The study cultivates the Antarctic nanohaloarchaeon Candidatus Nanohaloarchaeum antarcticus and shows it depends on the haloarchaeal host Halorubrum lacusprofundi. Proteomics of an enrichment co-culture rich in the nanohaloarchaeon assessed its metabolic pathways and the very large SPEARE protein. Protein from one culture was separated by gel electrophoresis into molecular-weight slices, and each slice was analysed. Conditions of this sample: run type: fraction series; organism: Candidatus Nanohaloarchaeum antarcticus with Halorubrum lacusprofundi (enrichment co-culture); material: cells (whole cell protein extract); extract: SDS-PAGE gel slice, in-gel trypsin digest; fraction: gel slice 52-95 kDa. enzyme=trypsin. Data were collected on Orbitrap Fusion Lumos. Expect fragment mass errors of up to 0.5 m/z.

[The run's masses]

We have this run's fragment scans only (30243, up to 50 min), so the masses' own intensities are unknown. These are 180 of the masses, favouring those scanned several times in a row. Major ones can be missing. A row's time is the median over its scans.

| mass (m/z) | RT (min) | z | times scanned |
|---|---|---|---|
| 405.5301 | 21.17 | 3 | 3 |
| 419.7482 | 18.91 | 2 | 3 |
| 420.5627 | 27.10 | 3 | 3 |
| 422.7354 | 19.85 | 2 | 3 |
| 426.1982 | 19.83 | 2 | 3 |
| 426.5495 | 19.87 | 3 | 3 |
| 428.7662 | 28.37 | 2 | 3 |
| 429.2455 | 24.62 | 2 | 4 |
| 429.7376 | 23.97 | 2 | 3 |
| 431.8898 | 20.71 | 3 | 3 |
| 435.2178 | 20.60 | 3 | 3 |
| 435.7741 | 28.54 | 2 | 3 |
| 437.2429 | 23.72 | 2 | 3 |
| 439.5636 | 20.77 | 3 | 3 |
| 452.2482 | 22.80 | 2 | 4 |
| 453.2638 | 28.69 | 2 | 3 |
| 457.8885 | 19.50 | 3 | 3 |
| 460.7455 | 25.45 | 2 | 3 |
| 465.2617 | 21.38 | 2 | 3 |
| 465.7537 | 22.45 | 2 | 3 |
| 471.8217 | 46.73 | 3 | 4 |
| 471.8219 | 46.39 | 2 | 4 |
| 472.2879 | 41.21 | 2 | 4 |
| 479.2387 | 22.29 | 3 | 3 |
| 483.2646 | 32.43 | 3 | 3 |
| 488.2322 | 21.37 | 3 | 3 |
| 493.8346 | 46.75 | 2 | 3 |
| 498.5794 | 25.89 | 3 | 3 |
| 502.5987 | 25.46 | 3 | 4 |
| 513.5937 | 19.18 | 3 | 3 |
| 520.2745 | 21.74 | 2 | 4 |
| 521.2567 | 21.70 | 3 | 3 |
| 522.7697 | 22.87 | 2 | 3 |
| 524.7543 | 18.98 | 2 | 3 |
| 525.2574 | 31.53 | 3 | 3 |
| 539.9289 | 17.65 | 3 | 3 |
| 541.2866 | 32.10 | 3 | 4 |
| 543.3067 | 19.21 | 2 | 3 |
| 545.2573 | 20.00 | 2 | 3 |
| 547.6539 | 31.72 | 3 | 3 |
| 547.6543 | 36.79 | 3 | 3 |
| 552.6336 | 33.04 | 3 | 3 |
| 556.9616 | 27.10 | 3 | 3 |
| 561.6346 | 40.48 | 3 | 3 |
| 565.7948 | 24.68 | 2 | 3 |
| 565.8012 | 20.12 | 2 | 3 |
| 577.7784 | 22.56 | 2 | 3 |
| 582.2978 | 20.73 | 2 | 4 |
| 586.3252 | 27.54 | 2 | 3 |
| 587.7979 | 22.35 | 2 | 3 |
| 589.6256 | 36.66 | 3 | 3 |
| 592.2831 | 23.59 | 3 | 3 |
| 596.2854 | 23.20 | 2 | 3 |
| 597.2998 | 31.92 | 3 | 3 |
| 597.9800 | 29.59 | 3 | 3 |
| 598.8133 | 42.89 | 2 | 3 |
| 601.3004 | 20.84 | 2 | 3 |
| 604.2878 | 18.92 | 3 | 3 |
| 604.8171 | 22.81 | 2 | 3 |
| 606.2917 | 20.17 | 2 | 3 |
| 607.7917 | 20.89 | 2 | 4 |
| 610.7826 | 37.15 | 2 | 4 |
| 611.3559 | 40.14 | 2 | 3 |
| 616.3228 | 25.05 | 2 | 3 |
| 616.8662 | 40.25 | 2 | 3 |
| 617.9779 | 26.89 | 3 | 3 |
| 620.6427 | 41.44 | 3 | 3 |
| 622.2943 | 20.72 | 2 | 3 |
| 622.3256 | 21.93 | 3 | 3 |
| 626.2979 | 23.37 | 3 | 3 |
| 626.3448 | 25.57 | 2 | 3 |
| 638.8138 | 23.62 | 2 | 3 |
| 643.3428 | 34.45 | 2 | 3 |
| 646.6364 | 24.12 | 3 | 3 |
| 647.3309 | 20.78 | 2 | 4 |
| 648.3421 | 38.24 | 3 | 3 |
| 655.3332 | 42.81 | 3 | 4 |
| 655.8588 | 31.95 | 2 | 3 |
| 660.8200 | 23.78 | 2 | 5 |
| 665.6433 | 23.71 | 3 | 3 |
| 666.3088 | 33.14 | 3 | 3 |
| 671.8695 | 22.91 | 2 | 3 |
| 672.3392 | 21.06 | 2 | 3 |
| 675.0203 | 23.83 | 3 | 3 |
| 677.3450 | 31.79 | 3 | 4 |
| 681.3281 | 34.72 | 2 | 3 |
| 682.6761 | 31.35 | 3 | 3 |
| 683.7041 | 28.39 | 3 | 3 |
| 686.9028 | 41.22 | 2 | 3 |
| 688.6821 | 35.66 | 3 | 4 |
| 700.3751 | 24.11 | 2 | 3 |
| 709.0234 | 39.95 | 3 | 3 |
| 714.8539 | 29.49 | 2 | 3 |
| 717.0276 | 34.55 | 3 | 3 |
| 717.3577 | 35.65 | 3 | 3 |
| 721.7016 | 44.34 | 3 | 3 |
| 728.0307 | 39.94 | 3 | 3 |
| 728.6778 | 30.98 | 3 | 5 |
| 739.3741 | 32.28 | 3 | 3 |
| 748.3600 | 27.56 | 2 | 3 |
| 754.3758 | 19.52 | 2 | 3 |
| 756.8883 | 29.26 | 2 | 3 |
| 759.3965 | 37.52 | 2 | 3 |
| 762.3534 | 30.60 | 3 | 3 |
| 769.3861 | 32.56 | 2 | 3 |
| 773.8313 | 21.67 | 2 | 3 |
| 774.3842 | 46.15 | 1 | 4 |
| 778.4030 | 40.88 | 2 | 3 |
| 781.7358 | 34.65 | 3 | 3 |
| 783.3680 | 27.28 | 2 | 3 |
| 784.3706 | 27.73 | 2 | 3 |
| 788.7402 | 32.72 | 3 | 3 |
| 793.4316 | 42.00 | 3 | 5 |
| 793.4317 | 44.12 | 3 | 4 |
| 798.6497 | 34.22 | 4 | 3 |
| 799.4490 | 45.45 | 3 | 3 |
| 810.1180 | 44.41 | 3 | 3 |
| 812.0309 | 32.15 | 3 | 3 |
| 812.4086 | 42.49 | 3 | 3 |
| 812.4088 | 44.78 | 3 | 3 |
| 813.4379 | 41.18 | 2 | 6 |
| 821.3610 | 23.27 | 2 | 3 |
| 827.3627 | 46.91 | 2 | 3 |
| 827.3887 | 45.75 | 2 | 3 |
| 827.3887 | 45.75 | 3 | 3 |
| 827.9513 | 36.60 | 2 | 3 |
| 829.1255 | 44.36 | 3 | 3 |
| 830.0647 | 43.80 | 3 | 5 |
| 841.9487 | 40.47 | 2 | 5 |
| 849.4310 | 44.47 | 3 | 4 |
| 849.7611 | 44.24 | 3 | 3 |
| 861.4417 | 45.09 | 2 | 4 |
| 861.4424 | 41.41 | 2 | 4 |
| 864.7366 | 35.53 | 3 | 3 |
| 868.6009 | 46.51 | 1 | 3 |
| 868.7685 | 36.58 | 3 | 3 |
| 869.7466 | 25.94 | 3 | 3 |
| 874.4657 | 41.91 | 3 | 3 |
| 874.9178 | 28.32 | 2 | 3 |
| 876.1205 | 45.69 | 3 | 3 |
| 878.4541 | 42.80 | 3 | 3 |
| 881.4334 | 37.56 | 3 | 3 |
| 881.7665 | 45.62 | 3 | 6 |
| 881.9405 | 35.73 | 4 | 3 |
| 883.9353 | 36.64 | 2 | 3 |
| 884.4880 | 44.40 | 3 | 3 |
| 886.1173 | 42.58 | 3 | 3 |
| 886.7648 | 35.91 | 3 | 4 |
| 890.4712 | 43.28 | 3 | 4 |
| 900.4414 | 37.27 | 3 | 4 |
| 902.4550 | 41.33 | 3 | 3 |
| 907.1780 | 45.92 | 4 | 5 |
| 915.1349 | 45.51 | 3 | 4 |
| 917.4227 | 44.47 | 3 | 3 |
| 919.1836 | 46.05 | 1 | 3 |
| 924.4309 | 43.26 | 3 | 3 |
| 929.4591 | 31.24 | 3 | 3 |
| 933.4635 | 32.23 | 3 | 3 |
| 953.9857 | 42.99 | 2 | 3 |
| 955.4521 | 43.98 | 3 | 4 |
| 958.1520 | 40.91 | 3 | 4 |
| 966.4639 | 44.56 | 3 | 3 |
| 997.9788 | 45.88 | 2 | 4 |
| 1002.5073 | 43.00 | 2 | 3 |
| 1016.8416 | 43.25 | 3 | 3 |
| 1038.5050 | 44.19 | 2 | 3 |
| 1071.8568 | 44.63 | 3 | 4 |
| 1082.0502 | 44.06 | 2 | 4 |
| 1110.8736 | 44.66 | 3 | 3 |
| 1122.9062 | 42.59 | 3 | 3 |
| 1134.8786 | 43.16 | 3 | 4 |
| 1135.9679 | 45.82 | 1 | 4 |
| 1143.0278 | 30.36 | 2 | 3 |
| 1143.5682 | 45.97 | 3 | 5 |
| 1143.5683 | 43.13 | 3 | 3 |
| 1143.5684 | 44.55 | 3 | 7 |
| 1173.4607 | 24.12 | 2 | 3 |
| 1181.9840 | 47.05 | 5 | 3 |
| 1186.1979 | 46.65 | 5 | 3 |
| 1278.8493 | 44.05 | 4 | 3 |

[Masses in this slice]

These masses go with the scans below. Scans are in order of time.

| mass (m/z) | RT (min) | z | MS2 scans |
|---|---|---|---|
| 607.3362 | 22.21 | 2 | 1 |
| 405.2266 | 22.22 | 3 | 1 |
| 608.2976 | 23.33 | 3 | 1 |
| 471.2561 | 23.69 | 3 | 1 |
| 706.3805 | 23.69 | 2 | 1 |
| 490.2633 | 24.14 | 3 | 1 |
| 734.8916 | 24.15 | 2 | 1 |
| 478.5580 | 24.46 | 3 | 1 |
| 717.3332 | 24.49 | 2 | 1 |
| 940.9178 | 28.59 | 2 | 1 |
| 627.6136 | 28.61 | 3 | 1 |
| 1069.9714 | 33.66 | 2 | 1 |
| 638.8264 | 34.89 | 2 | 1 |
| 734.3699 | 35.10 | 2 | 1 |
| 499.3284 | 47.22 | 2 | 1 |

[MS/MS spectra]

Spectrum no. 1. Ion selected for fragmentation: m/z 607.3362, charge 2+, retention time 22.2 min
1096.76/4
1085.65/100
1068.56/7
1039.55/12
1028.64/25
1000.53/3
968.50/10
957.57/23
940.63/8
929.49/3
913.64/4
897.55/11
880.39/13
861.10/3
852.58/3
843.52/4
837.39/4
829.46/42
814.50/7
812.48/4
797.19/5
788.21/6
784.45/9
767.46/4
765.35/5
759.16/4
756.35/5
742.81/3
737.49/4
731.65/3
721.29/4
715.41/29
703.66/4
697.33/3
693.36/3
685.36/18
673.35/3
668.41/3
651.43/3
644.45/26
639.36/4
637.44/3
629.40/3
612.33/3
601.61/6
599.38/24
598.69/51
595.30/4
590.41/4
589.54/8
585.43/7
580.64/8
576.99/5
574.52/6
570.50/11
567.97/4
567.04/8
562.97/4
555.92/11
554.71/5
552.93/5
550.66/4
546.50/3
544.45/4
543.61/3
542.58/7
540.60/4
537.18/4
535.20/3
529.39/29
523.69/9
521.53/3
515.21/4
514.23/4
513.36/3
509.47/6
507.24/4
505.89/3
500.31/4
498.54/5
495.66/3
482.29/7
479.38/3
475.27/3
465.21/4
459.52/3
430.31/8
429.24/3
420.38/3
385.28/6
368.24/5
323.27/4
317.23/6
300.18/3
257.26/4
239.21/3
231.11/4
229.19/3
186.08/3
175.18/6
Annotated peaks: 175.18: y1; 186.08: b2; 239.21: b3-18; 257.26: b3; 300.18: y3-17; 317.23: y3; 368.24: b4-17; 385.28: b4; 430.31: y4; 482.29: b5-17; 529.39: y5; 570.50: b6; 598.69: prec-18^2; 644.45: y6; 668.41: b7-17; 685.36: b7; 715.41: y7; 767.46: b8-17; 784.45: b8; 812.48: y8-17; 829.46: y8; 897.55: b9; 957.57: y9; 968.50: b10; 1028.64: y10; 1039.55: b11; 1068.56: y11-17; 1085.65: y11
Interpretation: KGAQNADVIAAR (0.99)

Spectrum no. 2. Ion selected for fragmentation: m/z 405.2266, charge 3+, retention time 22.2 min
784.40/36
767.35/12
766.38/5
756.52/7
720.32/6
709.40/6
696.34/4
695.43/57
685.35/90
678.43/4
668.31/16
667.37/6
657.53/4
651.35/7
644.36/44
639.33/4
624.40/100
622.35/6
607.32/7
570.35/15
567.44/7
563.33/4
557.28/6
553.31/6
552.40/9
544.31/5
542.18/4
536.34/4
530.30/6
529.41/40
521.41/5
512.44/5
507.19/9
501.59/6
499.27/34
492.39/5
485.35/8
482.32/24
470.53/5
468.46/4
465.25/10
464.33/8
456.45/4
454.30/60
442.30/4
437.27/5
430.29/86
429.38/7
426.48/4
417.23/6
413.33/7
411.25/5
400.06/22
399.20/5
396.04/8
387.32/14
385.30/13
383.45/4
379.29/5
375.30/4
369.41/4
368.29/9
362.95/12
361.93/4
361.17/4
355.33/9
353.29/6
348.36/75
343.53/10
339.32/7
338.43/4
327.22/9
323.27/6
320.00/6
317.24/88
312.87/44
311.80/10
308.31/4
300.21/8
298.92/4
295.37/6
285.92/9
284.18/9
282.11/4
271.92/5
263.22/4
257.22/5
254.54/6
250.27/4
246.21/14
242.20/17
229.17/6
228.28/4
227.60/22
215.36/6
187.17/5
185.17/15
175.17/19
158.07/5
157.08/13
Same neutral mass as scan 1, in a different charge state and at about the same time. Shared peaks include scan 1's b6, b7, b8, y1, y3, y4, y5 and y6.
Annotated peaks: 175.17: y1; 246.21: y2; 257.22: b3; 285.92: b6^2; 300.21: y3-17; 317.24: y3; 343.53: b7^2; 368.29: b4-17; 385.30: b4; 430.29: y4; 482.32: b5-17; 499.27: b5; 529.41: y5; 530.30: y5 13C; 570.35: b6; 644.36: y6; 685.35: b7; 784.40: b8
Interpretation: KGAQNADVIAAR (0.99)

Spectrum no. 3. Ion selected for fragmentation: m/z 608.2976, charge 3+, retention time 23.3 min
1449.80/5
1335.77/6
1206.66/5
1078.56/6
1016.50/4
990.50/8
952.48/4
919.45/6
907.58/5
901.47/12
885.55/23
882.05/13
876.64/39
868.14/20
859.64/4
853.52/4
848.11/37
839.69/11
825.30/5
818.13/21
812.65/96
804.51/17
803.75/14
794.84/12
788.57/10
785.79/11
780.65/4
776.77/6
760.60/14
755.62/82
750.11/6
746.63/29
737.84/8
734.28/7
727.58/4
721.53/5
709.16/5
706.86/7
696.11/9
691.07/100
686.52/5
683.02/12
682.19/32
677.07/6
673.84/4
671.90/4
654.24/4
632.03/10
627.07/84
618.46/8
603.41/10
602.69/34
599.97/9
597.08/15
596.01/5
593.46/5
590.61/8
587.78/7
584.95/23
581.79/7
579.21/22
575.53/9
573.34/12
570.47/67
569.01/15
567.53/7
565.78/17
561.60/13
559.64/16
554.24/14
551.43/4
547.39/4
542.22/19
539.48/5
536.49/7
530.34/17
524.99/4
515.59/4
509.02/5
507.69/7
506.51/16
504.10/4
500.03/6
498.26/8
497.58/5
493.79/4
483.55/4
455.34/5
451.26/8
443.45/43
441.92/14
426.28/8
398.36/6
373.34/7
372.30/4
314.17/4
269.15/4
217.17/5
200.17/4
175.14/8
Annotated peaks: 175.14: y1; 200.17: b3; 426.28: b5-17; 441.92: y7^2; 443.45: b5; 506.51: y8^2; 559.64: y4; 561.60: y9-18^2; 570.47: y9^2; 575.53: b11^2; 584.95: y15^3; 602.69: prec-18^3; 627.07: y10^2; 682.19: y11-18^2; 691.07: y11^2; 727.58: y6-18; 746.63: y12-18^2; 755.62: y12^2; 803.75: y13-18^2; 812.65: y13^2 or b8; 825.30: b15^2; 848.11: y14^2; 876.64: y15^2; 1078.56: b10
Interpretation: AGANEQIQEHADRLDR (0.99)

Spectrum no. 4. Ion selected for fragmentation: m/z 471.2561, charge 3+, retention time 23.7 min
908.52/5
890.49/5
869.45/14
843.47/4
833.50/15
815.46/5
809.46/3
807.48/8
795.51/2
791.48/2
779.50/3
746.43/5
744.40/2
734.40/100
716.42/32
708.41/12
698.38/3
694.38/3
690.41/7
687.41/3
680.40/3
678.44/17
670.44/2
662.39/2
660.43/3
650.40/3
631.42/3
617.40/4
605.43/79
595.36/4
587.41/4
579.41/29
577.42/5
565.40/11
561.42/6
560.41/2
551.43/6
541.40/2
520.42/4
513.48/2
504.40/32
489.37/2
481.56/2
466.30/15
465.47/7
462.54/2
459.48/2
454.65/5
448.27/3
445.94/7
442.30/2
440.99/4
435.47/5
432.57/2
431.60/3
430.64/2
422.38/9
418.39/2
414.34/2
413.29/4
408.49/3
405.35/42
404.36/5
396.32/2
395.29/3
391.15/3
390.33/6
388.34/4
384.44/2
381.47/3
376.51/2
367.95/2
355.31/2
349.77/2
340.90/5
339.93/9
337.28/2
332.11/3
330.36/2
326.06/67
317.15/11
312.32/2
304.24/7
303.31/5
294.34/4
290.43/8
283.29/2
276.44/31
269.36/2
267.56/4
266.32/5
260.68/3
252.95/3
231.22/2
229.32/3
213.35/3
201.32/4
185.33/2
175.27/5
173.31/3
Annotated peaks: 175.27: y1; 290.43: b5^2; 304.24: y2; 337.28: b3; 339.93: b6^2; 405.35: y3; 448.27: b4-18; 466.30: b4; 504.40: y4 or b9^2; 561.42: b5-18; 579.41: b5; 587.41: y5-18; 605.43: y5; 678.44: b6; 734.40: y6; 807.48: b7; 833.50: y7; 908.52: b8
Interpretation: HKAEIVETVTER (0.99)

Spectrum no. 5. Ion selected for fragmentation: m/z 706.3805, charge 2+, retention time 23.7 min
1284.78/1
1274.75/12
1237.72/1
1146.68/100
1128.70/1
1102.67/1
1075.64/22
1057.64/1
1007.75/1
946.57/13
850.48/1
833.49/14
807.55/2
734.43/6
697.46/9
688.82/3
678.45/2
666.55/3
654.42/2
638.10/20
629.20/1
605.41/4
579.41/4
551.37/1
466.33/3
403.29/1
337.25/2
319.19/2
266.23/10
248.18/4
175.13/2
Same neutral mass as scan 4, at another charge and at about the same time. The peaks in common include scan 4's b4, b5, b6, b7, y1, y5, y6 and y7.
Annotated peaks: 175.13: y1; 248.18: b2-18; 266.23: b2; 319.19: b3-18; 337.25: b3; 466.33: b4; 551.37: a5; 579.41: b5; 605.41: y5; 638.10: y11^2; 678.45: b6; 697.46: prec-18^2; 734.43: y6; 807.55: b7; 833.49: y7; 946.57: y8; 1057.64: y9-18; 1075.64: y9; 1128.70: y10-18; 1146.68: y10; 1237.72: b11; 1274.75: y11
Interpretation: HKAEIVETVTER (0.99)

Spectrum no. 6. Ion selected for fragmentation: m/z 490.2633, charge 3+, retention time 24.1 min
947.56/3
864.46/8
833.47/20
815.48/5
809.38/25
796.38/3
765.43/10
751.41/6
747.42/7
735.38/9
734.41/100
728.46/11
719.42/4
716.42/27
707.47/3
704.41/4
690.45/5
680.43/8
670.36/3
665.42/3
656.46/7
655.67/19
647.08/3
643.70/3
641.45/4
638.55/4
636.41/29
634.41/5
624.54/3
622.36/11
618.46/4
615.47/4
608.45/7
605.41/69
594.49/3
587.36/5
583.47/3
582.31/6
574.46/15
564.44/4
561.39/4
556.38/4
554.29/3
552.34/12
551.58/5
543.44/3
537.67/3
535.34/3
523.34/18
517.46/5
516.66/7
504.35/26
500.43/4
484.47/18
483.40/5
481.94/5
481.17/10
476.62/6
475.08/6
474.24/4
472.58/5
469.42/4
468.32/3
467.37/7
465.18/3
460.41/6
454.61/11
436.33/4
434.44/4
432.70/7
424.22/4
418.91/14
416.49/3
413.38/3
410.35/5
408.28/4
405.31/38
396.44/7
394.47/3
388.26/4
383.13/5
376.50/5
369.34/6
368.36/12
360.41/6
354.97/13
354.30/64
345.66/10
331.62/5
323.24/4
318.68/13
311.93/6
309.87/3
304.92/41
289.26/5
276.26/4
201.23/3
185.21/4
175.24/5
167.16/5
Annotated peaks: 167.16: a1; 175.24: y1; 318.68: b5^2; 323.24: b2; 368.36: b6^2; 405.31: y3; 484.47: prec-18^3; 504.35: y4; 523.34: b4; 587.36: y5-18; 605.41: y5; 636.41: b5; 716.42: y6-18; 734.41: y6; 735.38: y6 13C; 833.47: y7; 864.46: b7
Interpretation: H[Carbamidomethyl]KAEIVETVTER (0.40); or [Carbamidomethyl]-HKAEIVETVTER (0.25); or HK[Carbamidomethyl]AEIVETVTER (0.10)
The fragments leave the site open.

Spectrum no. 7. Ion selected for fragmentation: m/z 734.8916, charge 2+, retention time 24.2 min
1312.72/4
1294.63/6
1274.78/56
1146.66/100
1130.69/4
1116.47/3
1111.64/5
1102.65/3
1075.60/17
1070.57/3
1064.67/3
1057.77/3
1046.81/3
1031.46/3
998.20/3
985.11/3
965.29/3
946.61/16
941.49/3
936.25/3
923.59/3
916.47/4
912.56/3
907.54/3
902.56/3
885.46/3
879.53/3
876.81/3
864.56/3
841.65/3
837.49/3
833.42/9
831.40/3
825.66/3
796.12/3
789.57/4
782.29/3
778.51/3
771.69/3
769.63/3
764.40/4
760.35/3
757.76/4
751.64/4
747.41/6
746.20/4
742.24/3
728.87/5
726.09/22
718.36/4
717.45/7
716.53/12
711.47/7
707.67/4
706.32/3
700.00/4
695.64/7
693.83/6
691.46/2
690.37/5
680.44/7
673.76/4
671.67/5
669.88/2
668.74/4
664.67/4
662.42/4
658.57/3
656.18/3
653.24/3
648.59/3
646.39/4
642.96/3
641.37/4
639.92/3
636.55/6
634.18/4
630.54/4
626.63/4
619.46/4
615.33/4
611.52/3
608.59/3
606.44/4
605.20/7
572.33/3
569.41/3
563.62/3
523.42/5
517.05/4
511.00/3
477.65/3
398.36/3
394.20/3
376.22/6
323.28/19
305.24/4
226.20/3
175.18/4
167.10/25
Annotated peaks: 167.10: a1; 175.18: y1; 305.24: b2-18; 323.28: b2; 376.22: b3-18; 394.20: b3; 523.42: b4; 619.46: b5-17; 636.55: b5; 716.53: y6-18; 726.09: prec-18^2; 833.42: y7; 864.56: b7; 946.61: y8; 1064.67: b9; 1075.60: y9; 1146.66: y10; 1274.78: y11; 1294.63: b11
Interpretation: H[Carbamidomethyl]KAEIVETVTER (0.45); or [Carbamidomethyl]-HKAEIVETVTER (0.25); or HK[Carbamidomethyl]AEIVETVTER (0.15)
The fragments leave the site open.

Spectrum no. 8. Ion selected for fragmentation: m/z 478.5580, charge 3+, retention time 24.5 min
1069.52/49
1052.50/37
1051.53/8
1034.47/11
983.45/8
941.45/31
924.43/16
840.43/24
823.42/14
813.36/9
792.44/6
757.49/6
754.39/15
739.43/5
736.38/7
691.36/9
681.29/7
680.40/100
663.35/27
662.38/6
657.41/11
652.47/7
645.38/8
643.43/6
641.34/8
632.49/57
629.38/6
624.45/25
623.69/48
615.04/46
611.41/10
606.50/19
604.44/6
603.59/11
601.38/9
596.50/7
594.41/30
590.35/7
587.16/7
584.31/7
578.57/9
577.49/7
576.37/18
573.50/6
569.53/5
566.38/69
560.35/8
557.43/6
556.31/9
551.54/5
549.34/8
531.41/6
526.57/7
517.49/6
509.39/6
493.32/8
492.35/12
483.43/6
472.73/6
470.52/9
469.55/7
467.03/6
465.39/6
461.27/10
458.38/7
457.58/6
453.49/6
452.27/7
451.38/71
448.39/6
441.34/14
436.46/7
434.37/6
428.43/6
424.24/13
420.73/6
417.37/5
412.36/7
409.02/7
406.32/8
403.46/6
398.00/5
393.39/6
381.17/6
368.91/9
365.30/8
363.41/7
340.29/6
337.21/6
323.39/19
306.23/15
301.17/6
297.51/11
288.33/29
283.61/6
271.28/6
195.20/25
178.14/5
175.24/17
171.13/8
Annotated peaks: 171.13: b2; 175.24: y1; 271.28: y2-17; 288.33: y2; 365.30: b4; 368.91: b7-18^2; 420.73: y6^2; 451.38: y3; 452.27: y3 13C; 492.35: b9^2; 549.34: y4-17; 566.38: y4; 576.37: b6-18; 577.49: b6-18 13C; 594.41: b6; 632.49: y10^2; 662.38: y5-18; 663.35: y5-17; 680.40: y5; 681.29: y5 13C; 736.38: b7-18; 754.39: b7; 823.42: y6-17; 840.43: y6; 924.43: y7-17; 941.45: y7; 983.45: b9; 1051.53: y8-18; 1052.50: y8-17; 1069.52: y8
Interpretation: GLGHQTC[Carbamidomethyl]NDYLR (0.99)

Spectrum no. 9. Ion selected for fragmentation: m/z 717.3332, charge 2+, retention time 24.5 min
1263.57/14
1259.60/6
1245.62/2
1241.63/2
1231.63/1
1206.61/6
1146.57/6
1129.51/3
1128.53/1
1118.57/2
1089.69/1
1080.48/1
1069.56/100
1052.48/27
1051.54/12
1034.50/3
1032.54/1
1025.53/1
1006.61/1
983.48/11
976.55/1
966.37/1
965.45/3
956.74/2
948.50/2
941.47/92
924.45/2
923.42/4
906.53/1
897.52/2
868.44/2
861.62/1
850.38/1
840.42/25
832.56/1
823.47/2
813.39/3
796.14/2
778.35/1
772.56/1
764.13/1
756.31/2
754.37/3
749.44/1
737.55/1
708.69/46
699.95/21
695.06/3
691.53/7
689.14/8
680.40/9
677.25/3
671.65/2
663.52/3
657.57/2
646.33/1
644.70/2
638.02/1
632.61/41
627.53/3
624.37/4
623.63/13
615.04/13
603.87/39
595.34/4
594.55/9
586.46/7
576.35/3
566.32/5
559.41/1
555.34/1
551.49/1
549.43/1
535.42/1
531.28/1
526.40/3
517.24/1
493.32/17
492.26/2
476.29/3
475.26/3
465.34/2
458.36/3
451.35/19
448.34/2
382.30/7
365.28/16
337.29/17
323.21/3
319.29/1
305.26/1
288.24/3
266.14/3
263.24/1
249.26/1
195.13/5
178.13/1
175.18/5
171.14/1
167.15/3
Same neutral mass as scan 8, in a different charge state and at about the same time. The peaks in common include that scan's y2, y3, y4, y5, y6, y7, y8 and y10^2.
Annotated peaks: 175.18: y1; 288.24: y2; 337.29: a4; 365.28: b4; 451.35: y3; 465.34: a5; 475.26: b5-18; 476.29: b5-17; 493.32: b5; 566.32: y4; 576.35: b6-18; 603.87: y9^2; 623.63: y10-18^2; 632.61: y10^2; 680.40: y5; 689.14: y11^2; 708.69: prec-18^2; 754.37: b7; 823.47: y6-17; 840.42: y6; 923.42: y7-18; 941.47: y7; 965.45: b9-18; 983.48: b9; 1051.54: y8-18; 1052.48: y8-17; 1069.56: y8; 1129.51: b10-17; 1146.57: b10; 1206.61: y9; 1241.63: b11-18; 1259.60: b11; 1263.57: y10
Interpretation: GLGHQTC[Carbamidomethyl]NDYLR (0.99)

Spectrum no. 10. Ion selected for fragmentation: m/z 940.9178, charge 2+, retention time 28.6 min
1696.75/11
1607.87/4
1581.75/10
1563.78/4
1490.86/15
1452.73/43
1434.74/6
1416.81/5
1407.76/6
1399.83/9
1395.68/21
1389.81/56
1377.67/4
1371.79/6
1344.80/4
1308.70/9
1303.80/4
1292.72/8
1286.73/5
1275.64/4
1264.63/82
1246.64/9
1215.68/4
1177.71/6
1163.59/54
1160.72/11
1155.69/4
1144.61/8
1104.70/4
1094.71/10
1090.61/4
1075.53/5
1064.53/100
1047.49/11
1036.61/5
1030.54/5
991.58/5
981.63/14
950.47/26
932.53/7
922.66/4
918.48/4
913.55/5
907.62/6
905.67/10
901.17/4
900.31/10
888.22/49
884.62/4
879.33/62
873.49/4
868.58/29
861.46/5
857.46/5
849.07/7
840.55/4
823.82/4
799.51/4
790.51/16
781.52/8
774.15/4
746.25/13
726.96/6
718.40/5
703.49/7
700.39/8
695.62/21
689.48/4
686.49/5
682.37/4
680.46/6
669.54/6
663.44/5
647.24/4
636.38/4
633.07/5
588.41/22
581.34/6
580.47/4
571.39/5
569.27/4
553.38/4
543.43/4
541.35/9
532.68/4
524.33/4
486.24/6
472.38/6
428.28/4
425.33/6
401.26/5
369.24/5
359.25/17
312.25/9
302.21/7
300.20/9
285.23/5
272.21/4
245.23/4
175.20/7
Annotated peaks: 175.20: y1; 272.21: a3; 300.20: b3; 312.25: y2; 401.26: a4; 425.33: y3; 486.24: b5; 571.39: y4-17; 588.41: y4; 700.39: b7-18; 703.49: y5; 718.40: b7; 726.96: y12^2; 790.51: y6; 799.51: b8-18; 849.07: y14^2; 884.62: y15^2; 913.55: b9-18; 950.47: y7; 1047.49: y8-17; 1064.53: y8; 1163.59: y9; 1246.64: y10-18; 1264.63: y10; 1275.64: b12-18; 1377.67: y11-18; 1395.68: y11; 1434.74: y12-18; 1452.73: y12; 1563.78: y13-18; 1581.75: y13; 1696.75: y14
Interpretation: LADEGMTVNC[Carbamidomethyl]SDYLHR (0.99)

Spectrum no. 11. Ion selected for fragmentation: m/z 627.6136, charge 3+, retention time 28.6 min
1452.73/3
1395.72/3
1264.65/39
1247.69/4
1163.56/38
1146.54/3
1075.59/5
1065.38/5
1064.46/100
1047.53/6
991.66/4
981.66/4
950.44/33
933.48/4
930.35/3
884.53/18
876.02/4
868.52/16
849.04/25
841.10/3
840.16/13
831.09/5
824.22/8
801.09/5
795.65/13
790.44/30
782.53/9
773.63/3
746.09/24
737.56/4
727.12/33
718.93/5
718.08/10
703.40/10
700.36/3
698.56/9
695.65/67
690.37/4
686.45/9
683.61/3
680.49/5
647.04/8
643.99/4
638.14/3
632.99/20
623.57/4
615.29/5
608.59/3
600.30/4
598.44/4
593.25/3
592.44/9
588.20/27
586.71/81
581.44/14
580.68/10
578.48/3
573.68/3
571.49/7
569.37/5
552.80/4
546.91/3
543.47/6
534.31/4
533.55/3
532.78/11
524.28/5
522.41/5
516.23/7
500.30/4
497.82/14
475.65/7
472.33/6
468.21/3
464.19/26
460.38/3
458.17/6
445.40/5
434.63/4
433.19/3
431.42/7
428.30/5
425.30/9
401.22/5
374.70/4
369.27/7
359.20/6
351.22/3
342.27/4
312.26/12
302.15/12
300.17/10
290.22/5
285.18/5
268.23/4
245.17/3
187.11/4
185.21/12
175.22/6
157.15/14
Same neutral mass as scan 10, at another charge and at about the same time. The peaks in common include that scan's y8, y9, y10, y11, y12, y12^2, y14^2 and y15^2.
Annotated peaks: 157.15: a2 or y1-18; 175.22: y1; 185.21: b2; 300.17: b3; 312.26: y2; 425.30: y3; 468.21: b5-18; 532.78: y8^2; 580.68: b11-18^2; 632.99: y10^2; 686.45: y5-17; 698.56: y11^2; 700.36: b7-18; 703.40: y5; 718.08: y12-18^2; 727.12: y12^2; 782.53: y13-18^2; 790.44: y6; 849.04: y14^2; 884.53: y15^2; 950.44: y7; 1064.46: y8; 1065.38: y8 13C; 1146.54: y9-17; 1163.56: y9; 1264.65: y10; 1395.72: y11; 1452.73: y12
Interpretation: LADEGMTVNC[Carbamidomethyl]SDYLHR (0.99)

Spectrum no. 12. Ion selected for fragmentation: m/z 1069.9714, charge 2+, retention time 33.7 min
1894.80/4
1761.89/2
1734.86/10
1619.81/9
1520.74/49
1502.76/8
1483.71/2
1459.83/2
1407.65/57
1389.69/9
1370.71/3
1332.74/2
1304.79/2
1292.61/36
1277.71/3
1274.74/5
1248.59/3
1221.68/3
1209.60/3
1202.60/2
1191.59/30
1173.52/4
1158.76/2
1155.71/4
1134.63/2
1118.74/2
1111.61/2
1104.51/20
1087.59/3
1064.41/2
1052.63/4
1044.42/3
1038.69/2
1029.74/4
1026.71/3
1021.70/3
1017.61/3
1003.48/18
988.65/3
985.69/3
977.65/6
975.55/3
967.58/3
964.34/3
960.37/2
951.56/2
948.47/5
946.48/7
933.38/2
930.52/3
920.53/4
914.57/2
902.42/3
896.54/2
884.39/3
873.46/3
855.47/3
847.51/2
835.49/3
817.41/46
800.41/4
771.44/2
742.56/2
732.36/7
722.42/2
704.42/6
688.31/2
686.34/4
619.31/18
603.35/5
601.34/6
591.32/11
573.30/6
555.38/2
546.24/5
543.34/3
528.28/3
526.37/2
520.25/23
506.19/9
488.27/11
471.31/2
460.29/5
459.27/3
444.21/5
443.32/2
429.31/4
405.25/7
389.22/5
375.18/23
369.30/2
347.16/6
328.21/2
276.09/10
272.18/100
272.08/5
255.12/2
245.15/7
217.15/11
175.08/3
Annotated peaks: 175.08: y1; 217.15: a2; 245.15: b2; 255.12: y2-17; 272.18: y2; 369.30: y3-18; 405.25: b3; 444.21: y4; 520.25: b4; 555.38: y5-18; 573.30: y5; 591.32: a5; 601.34: b5-18; 619.31: b5; 732.36: b6; 800.41: y7-17; 817.41: y7; 847.51: b7; 920.53: a8; 930.52: b8-18; 946.48: y8; 948.47: b8; 1003.48: y9; 1087.59: y10-17; 1104.51: y10; 1173.52: y11-18; 1191.59: y11; 1292.61: y12; 1389.69: y13-18; 1407.65: y13; 1502.76: y14-18; 1520.74: y14; 1619.81: y15; 1734.86: y16; 1894.80: y17
Interpretation: MIC[Carbamidomethyl]DVIDTSTGEPFEGDPR (0.99)

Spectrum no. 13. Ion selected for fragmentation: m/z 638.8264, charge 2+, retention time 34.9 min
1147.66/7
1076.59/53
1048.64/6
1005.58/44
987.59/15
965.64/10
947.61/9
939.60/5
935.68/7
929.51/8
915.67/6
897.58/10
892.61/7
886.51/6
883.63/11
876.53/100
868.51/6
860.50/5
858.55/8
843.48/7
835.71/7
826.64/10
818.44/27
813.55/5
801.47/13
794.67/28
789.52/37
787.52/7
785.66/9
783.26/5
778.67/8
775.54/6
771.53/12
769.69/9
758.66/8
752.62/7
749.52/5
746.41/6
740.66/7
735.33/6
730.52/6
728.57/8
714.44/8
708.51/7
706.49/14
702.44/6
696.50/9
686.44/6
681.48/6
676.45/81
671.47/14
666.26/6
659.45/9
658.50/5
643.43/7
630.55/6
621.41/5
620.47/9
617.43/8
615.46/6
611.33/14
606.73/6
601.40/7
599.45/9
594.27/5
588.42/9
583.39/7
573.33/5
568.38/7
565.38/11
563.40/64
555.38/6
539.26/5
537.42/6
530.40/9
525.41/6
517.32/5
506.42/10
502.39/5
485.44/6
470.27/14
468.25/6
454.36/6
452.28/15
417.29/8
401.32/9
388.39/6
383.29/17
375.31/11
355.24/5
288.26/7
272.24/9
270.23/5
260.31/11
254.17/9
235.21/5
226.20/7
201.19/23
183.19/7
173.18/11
Annotated peaks: 173.18: a2; 183.19: b2-18; 201.19: b2; 254.17: b3-18; 260.31: y2; 272.24: b3; 375.31: y3; 383.29: b4-18; 401.32: b4; 470.27: b5-18; 506.42: y4; 563.40: y5; 573.33: a6; 583.39: b6-18; 601.40: b6; 658.50: y6-18; 659.45: y6-17; 676.45: y6; 686.44: a7; 696.50: b7-18; 714.44: b7; 771.53: b8 or y7-18; 789.52: y7; 858.55: y8-18; 876.53: y8; 987.59: y9-18; 1005.58: y9; 1076.59: y10; 1147.66: y11
Interpretation: EAAESILGMDLK (0.99)

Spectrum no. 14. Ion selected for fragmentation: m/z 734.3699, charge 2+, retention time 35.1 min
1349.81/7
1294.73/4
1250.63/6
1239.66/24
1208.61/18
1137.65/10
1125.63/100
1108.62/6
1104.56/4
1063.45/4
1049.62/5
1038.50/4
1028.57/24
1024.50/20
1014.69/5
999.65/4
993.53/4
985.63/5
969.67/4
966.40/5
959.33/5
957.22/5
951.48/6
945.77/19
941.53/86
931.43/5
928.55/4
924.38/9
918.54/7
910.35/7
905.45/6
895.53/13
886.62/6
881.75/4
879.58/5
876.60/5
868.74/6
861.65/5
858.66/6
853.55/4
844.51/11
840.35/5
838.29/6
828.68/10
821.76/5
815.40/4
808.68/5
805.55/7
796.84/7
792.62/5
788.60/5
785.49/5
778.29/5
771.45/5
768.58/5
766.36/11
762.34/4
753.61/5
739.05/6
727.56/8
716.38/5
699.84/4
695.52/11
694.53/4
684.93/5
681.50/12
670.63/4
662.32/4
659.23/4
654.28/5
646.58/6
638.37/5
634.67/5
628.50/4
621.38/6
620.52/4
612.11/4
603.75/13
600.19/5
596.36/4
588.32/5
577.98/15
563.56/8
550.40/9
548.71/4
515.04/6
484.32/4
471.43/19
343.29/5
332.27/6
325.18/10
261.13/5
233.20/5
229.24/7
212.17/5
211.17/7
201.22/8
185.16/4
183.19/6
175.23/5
Annotated peaks: 175.23: y1; 201.22: a2; 211.17: b2-18; 229.24: b2; 325.18: b3-18; 343.29: b3; 471.43: y7^2; 550.40: y4; 596.36: a6; 681.50: y5; 844.51: y6; 918.54: b8; 941.53: y7; 1028.57: y8; 1063.45: b9-18; 1108.62: y9-17; 1125.63: y9; 1239.66: y10
Interpretation: EVNPSPYMYVLR (0.95)

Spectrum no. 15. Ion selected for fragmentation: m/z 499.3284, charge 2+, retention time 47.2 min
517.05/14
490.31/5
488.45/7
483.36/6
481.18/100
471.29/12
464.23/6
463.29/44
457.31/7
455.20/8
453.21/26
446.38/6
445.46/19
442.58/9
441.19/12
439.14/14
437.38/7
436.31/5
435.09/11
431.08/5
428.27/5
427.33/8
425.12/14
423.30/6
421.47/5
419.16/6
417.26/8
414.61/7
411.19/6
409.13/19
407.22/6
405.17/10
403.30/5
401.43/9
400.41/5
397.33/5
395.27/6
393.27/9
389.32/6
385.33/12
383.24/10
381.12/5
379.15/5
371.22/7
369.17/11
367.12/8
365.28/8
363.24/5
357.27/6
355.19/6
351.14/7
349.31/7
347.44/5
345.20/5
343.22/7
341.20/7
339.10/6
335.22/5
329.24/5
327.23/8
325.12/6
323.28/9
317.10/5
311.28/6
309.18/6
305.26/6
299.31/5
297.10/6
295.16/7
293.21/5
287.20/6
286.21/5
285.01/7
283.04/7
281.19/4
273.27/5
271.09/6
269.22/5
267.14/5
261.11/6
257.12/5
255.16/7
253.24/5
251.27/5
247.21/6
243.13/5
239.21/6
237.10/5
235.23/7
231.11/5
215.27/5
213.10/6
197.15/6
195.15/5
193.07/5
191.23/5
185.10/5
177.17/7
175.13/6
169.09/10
Annotated peaks: -
Interpretation: none found

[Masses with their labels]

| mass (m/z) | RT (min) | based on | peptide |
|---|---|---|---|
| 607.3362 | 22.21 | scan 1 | KGAQNADVIAAR |
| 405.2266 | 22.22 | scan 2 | KGAQNADVIAAR |
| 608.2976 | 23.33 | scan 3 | AGANEQIQEHADRLDR |
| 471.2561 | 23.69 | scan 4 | HKAEIVETVTER |
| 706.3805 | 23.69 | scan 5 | HKAEIVETVTER |
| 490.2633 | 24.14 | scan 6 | H[Carbamidomethyl]KAEIVETVTER (only a guess) |
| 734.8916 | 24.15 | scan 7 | H[Carbamidomethyl]KAEIVETVTER (site uncertain) |
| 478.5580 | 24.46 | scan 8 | GLGHQTC[Carbamidomethyl]NDYLR |
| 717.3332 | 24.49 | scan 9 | GLGHQTC[Carbamidomethyl]NDYLR |
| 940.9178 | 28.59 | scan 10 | LADEGMTVNC[Carbamidomethyl]SDYLHR |
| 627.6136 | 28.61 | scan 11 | LADEGMTVNC[Carbamidomethyl]SDYLHR |
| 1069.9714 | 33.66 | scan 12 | MIC[Carbamidomethyl]DVIDTSTGEPFEGDPR |
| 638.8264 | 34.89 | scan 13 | EAAESILGMDLK |
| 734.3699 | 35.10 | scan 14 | EVNPSPYMYVLR |
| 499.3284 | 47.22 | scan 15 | unassigned |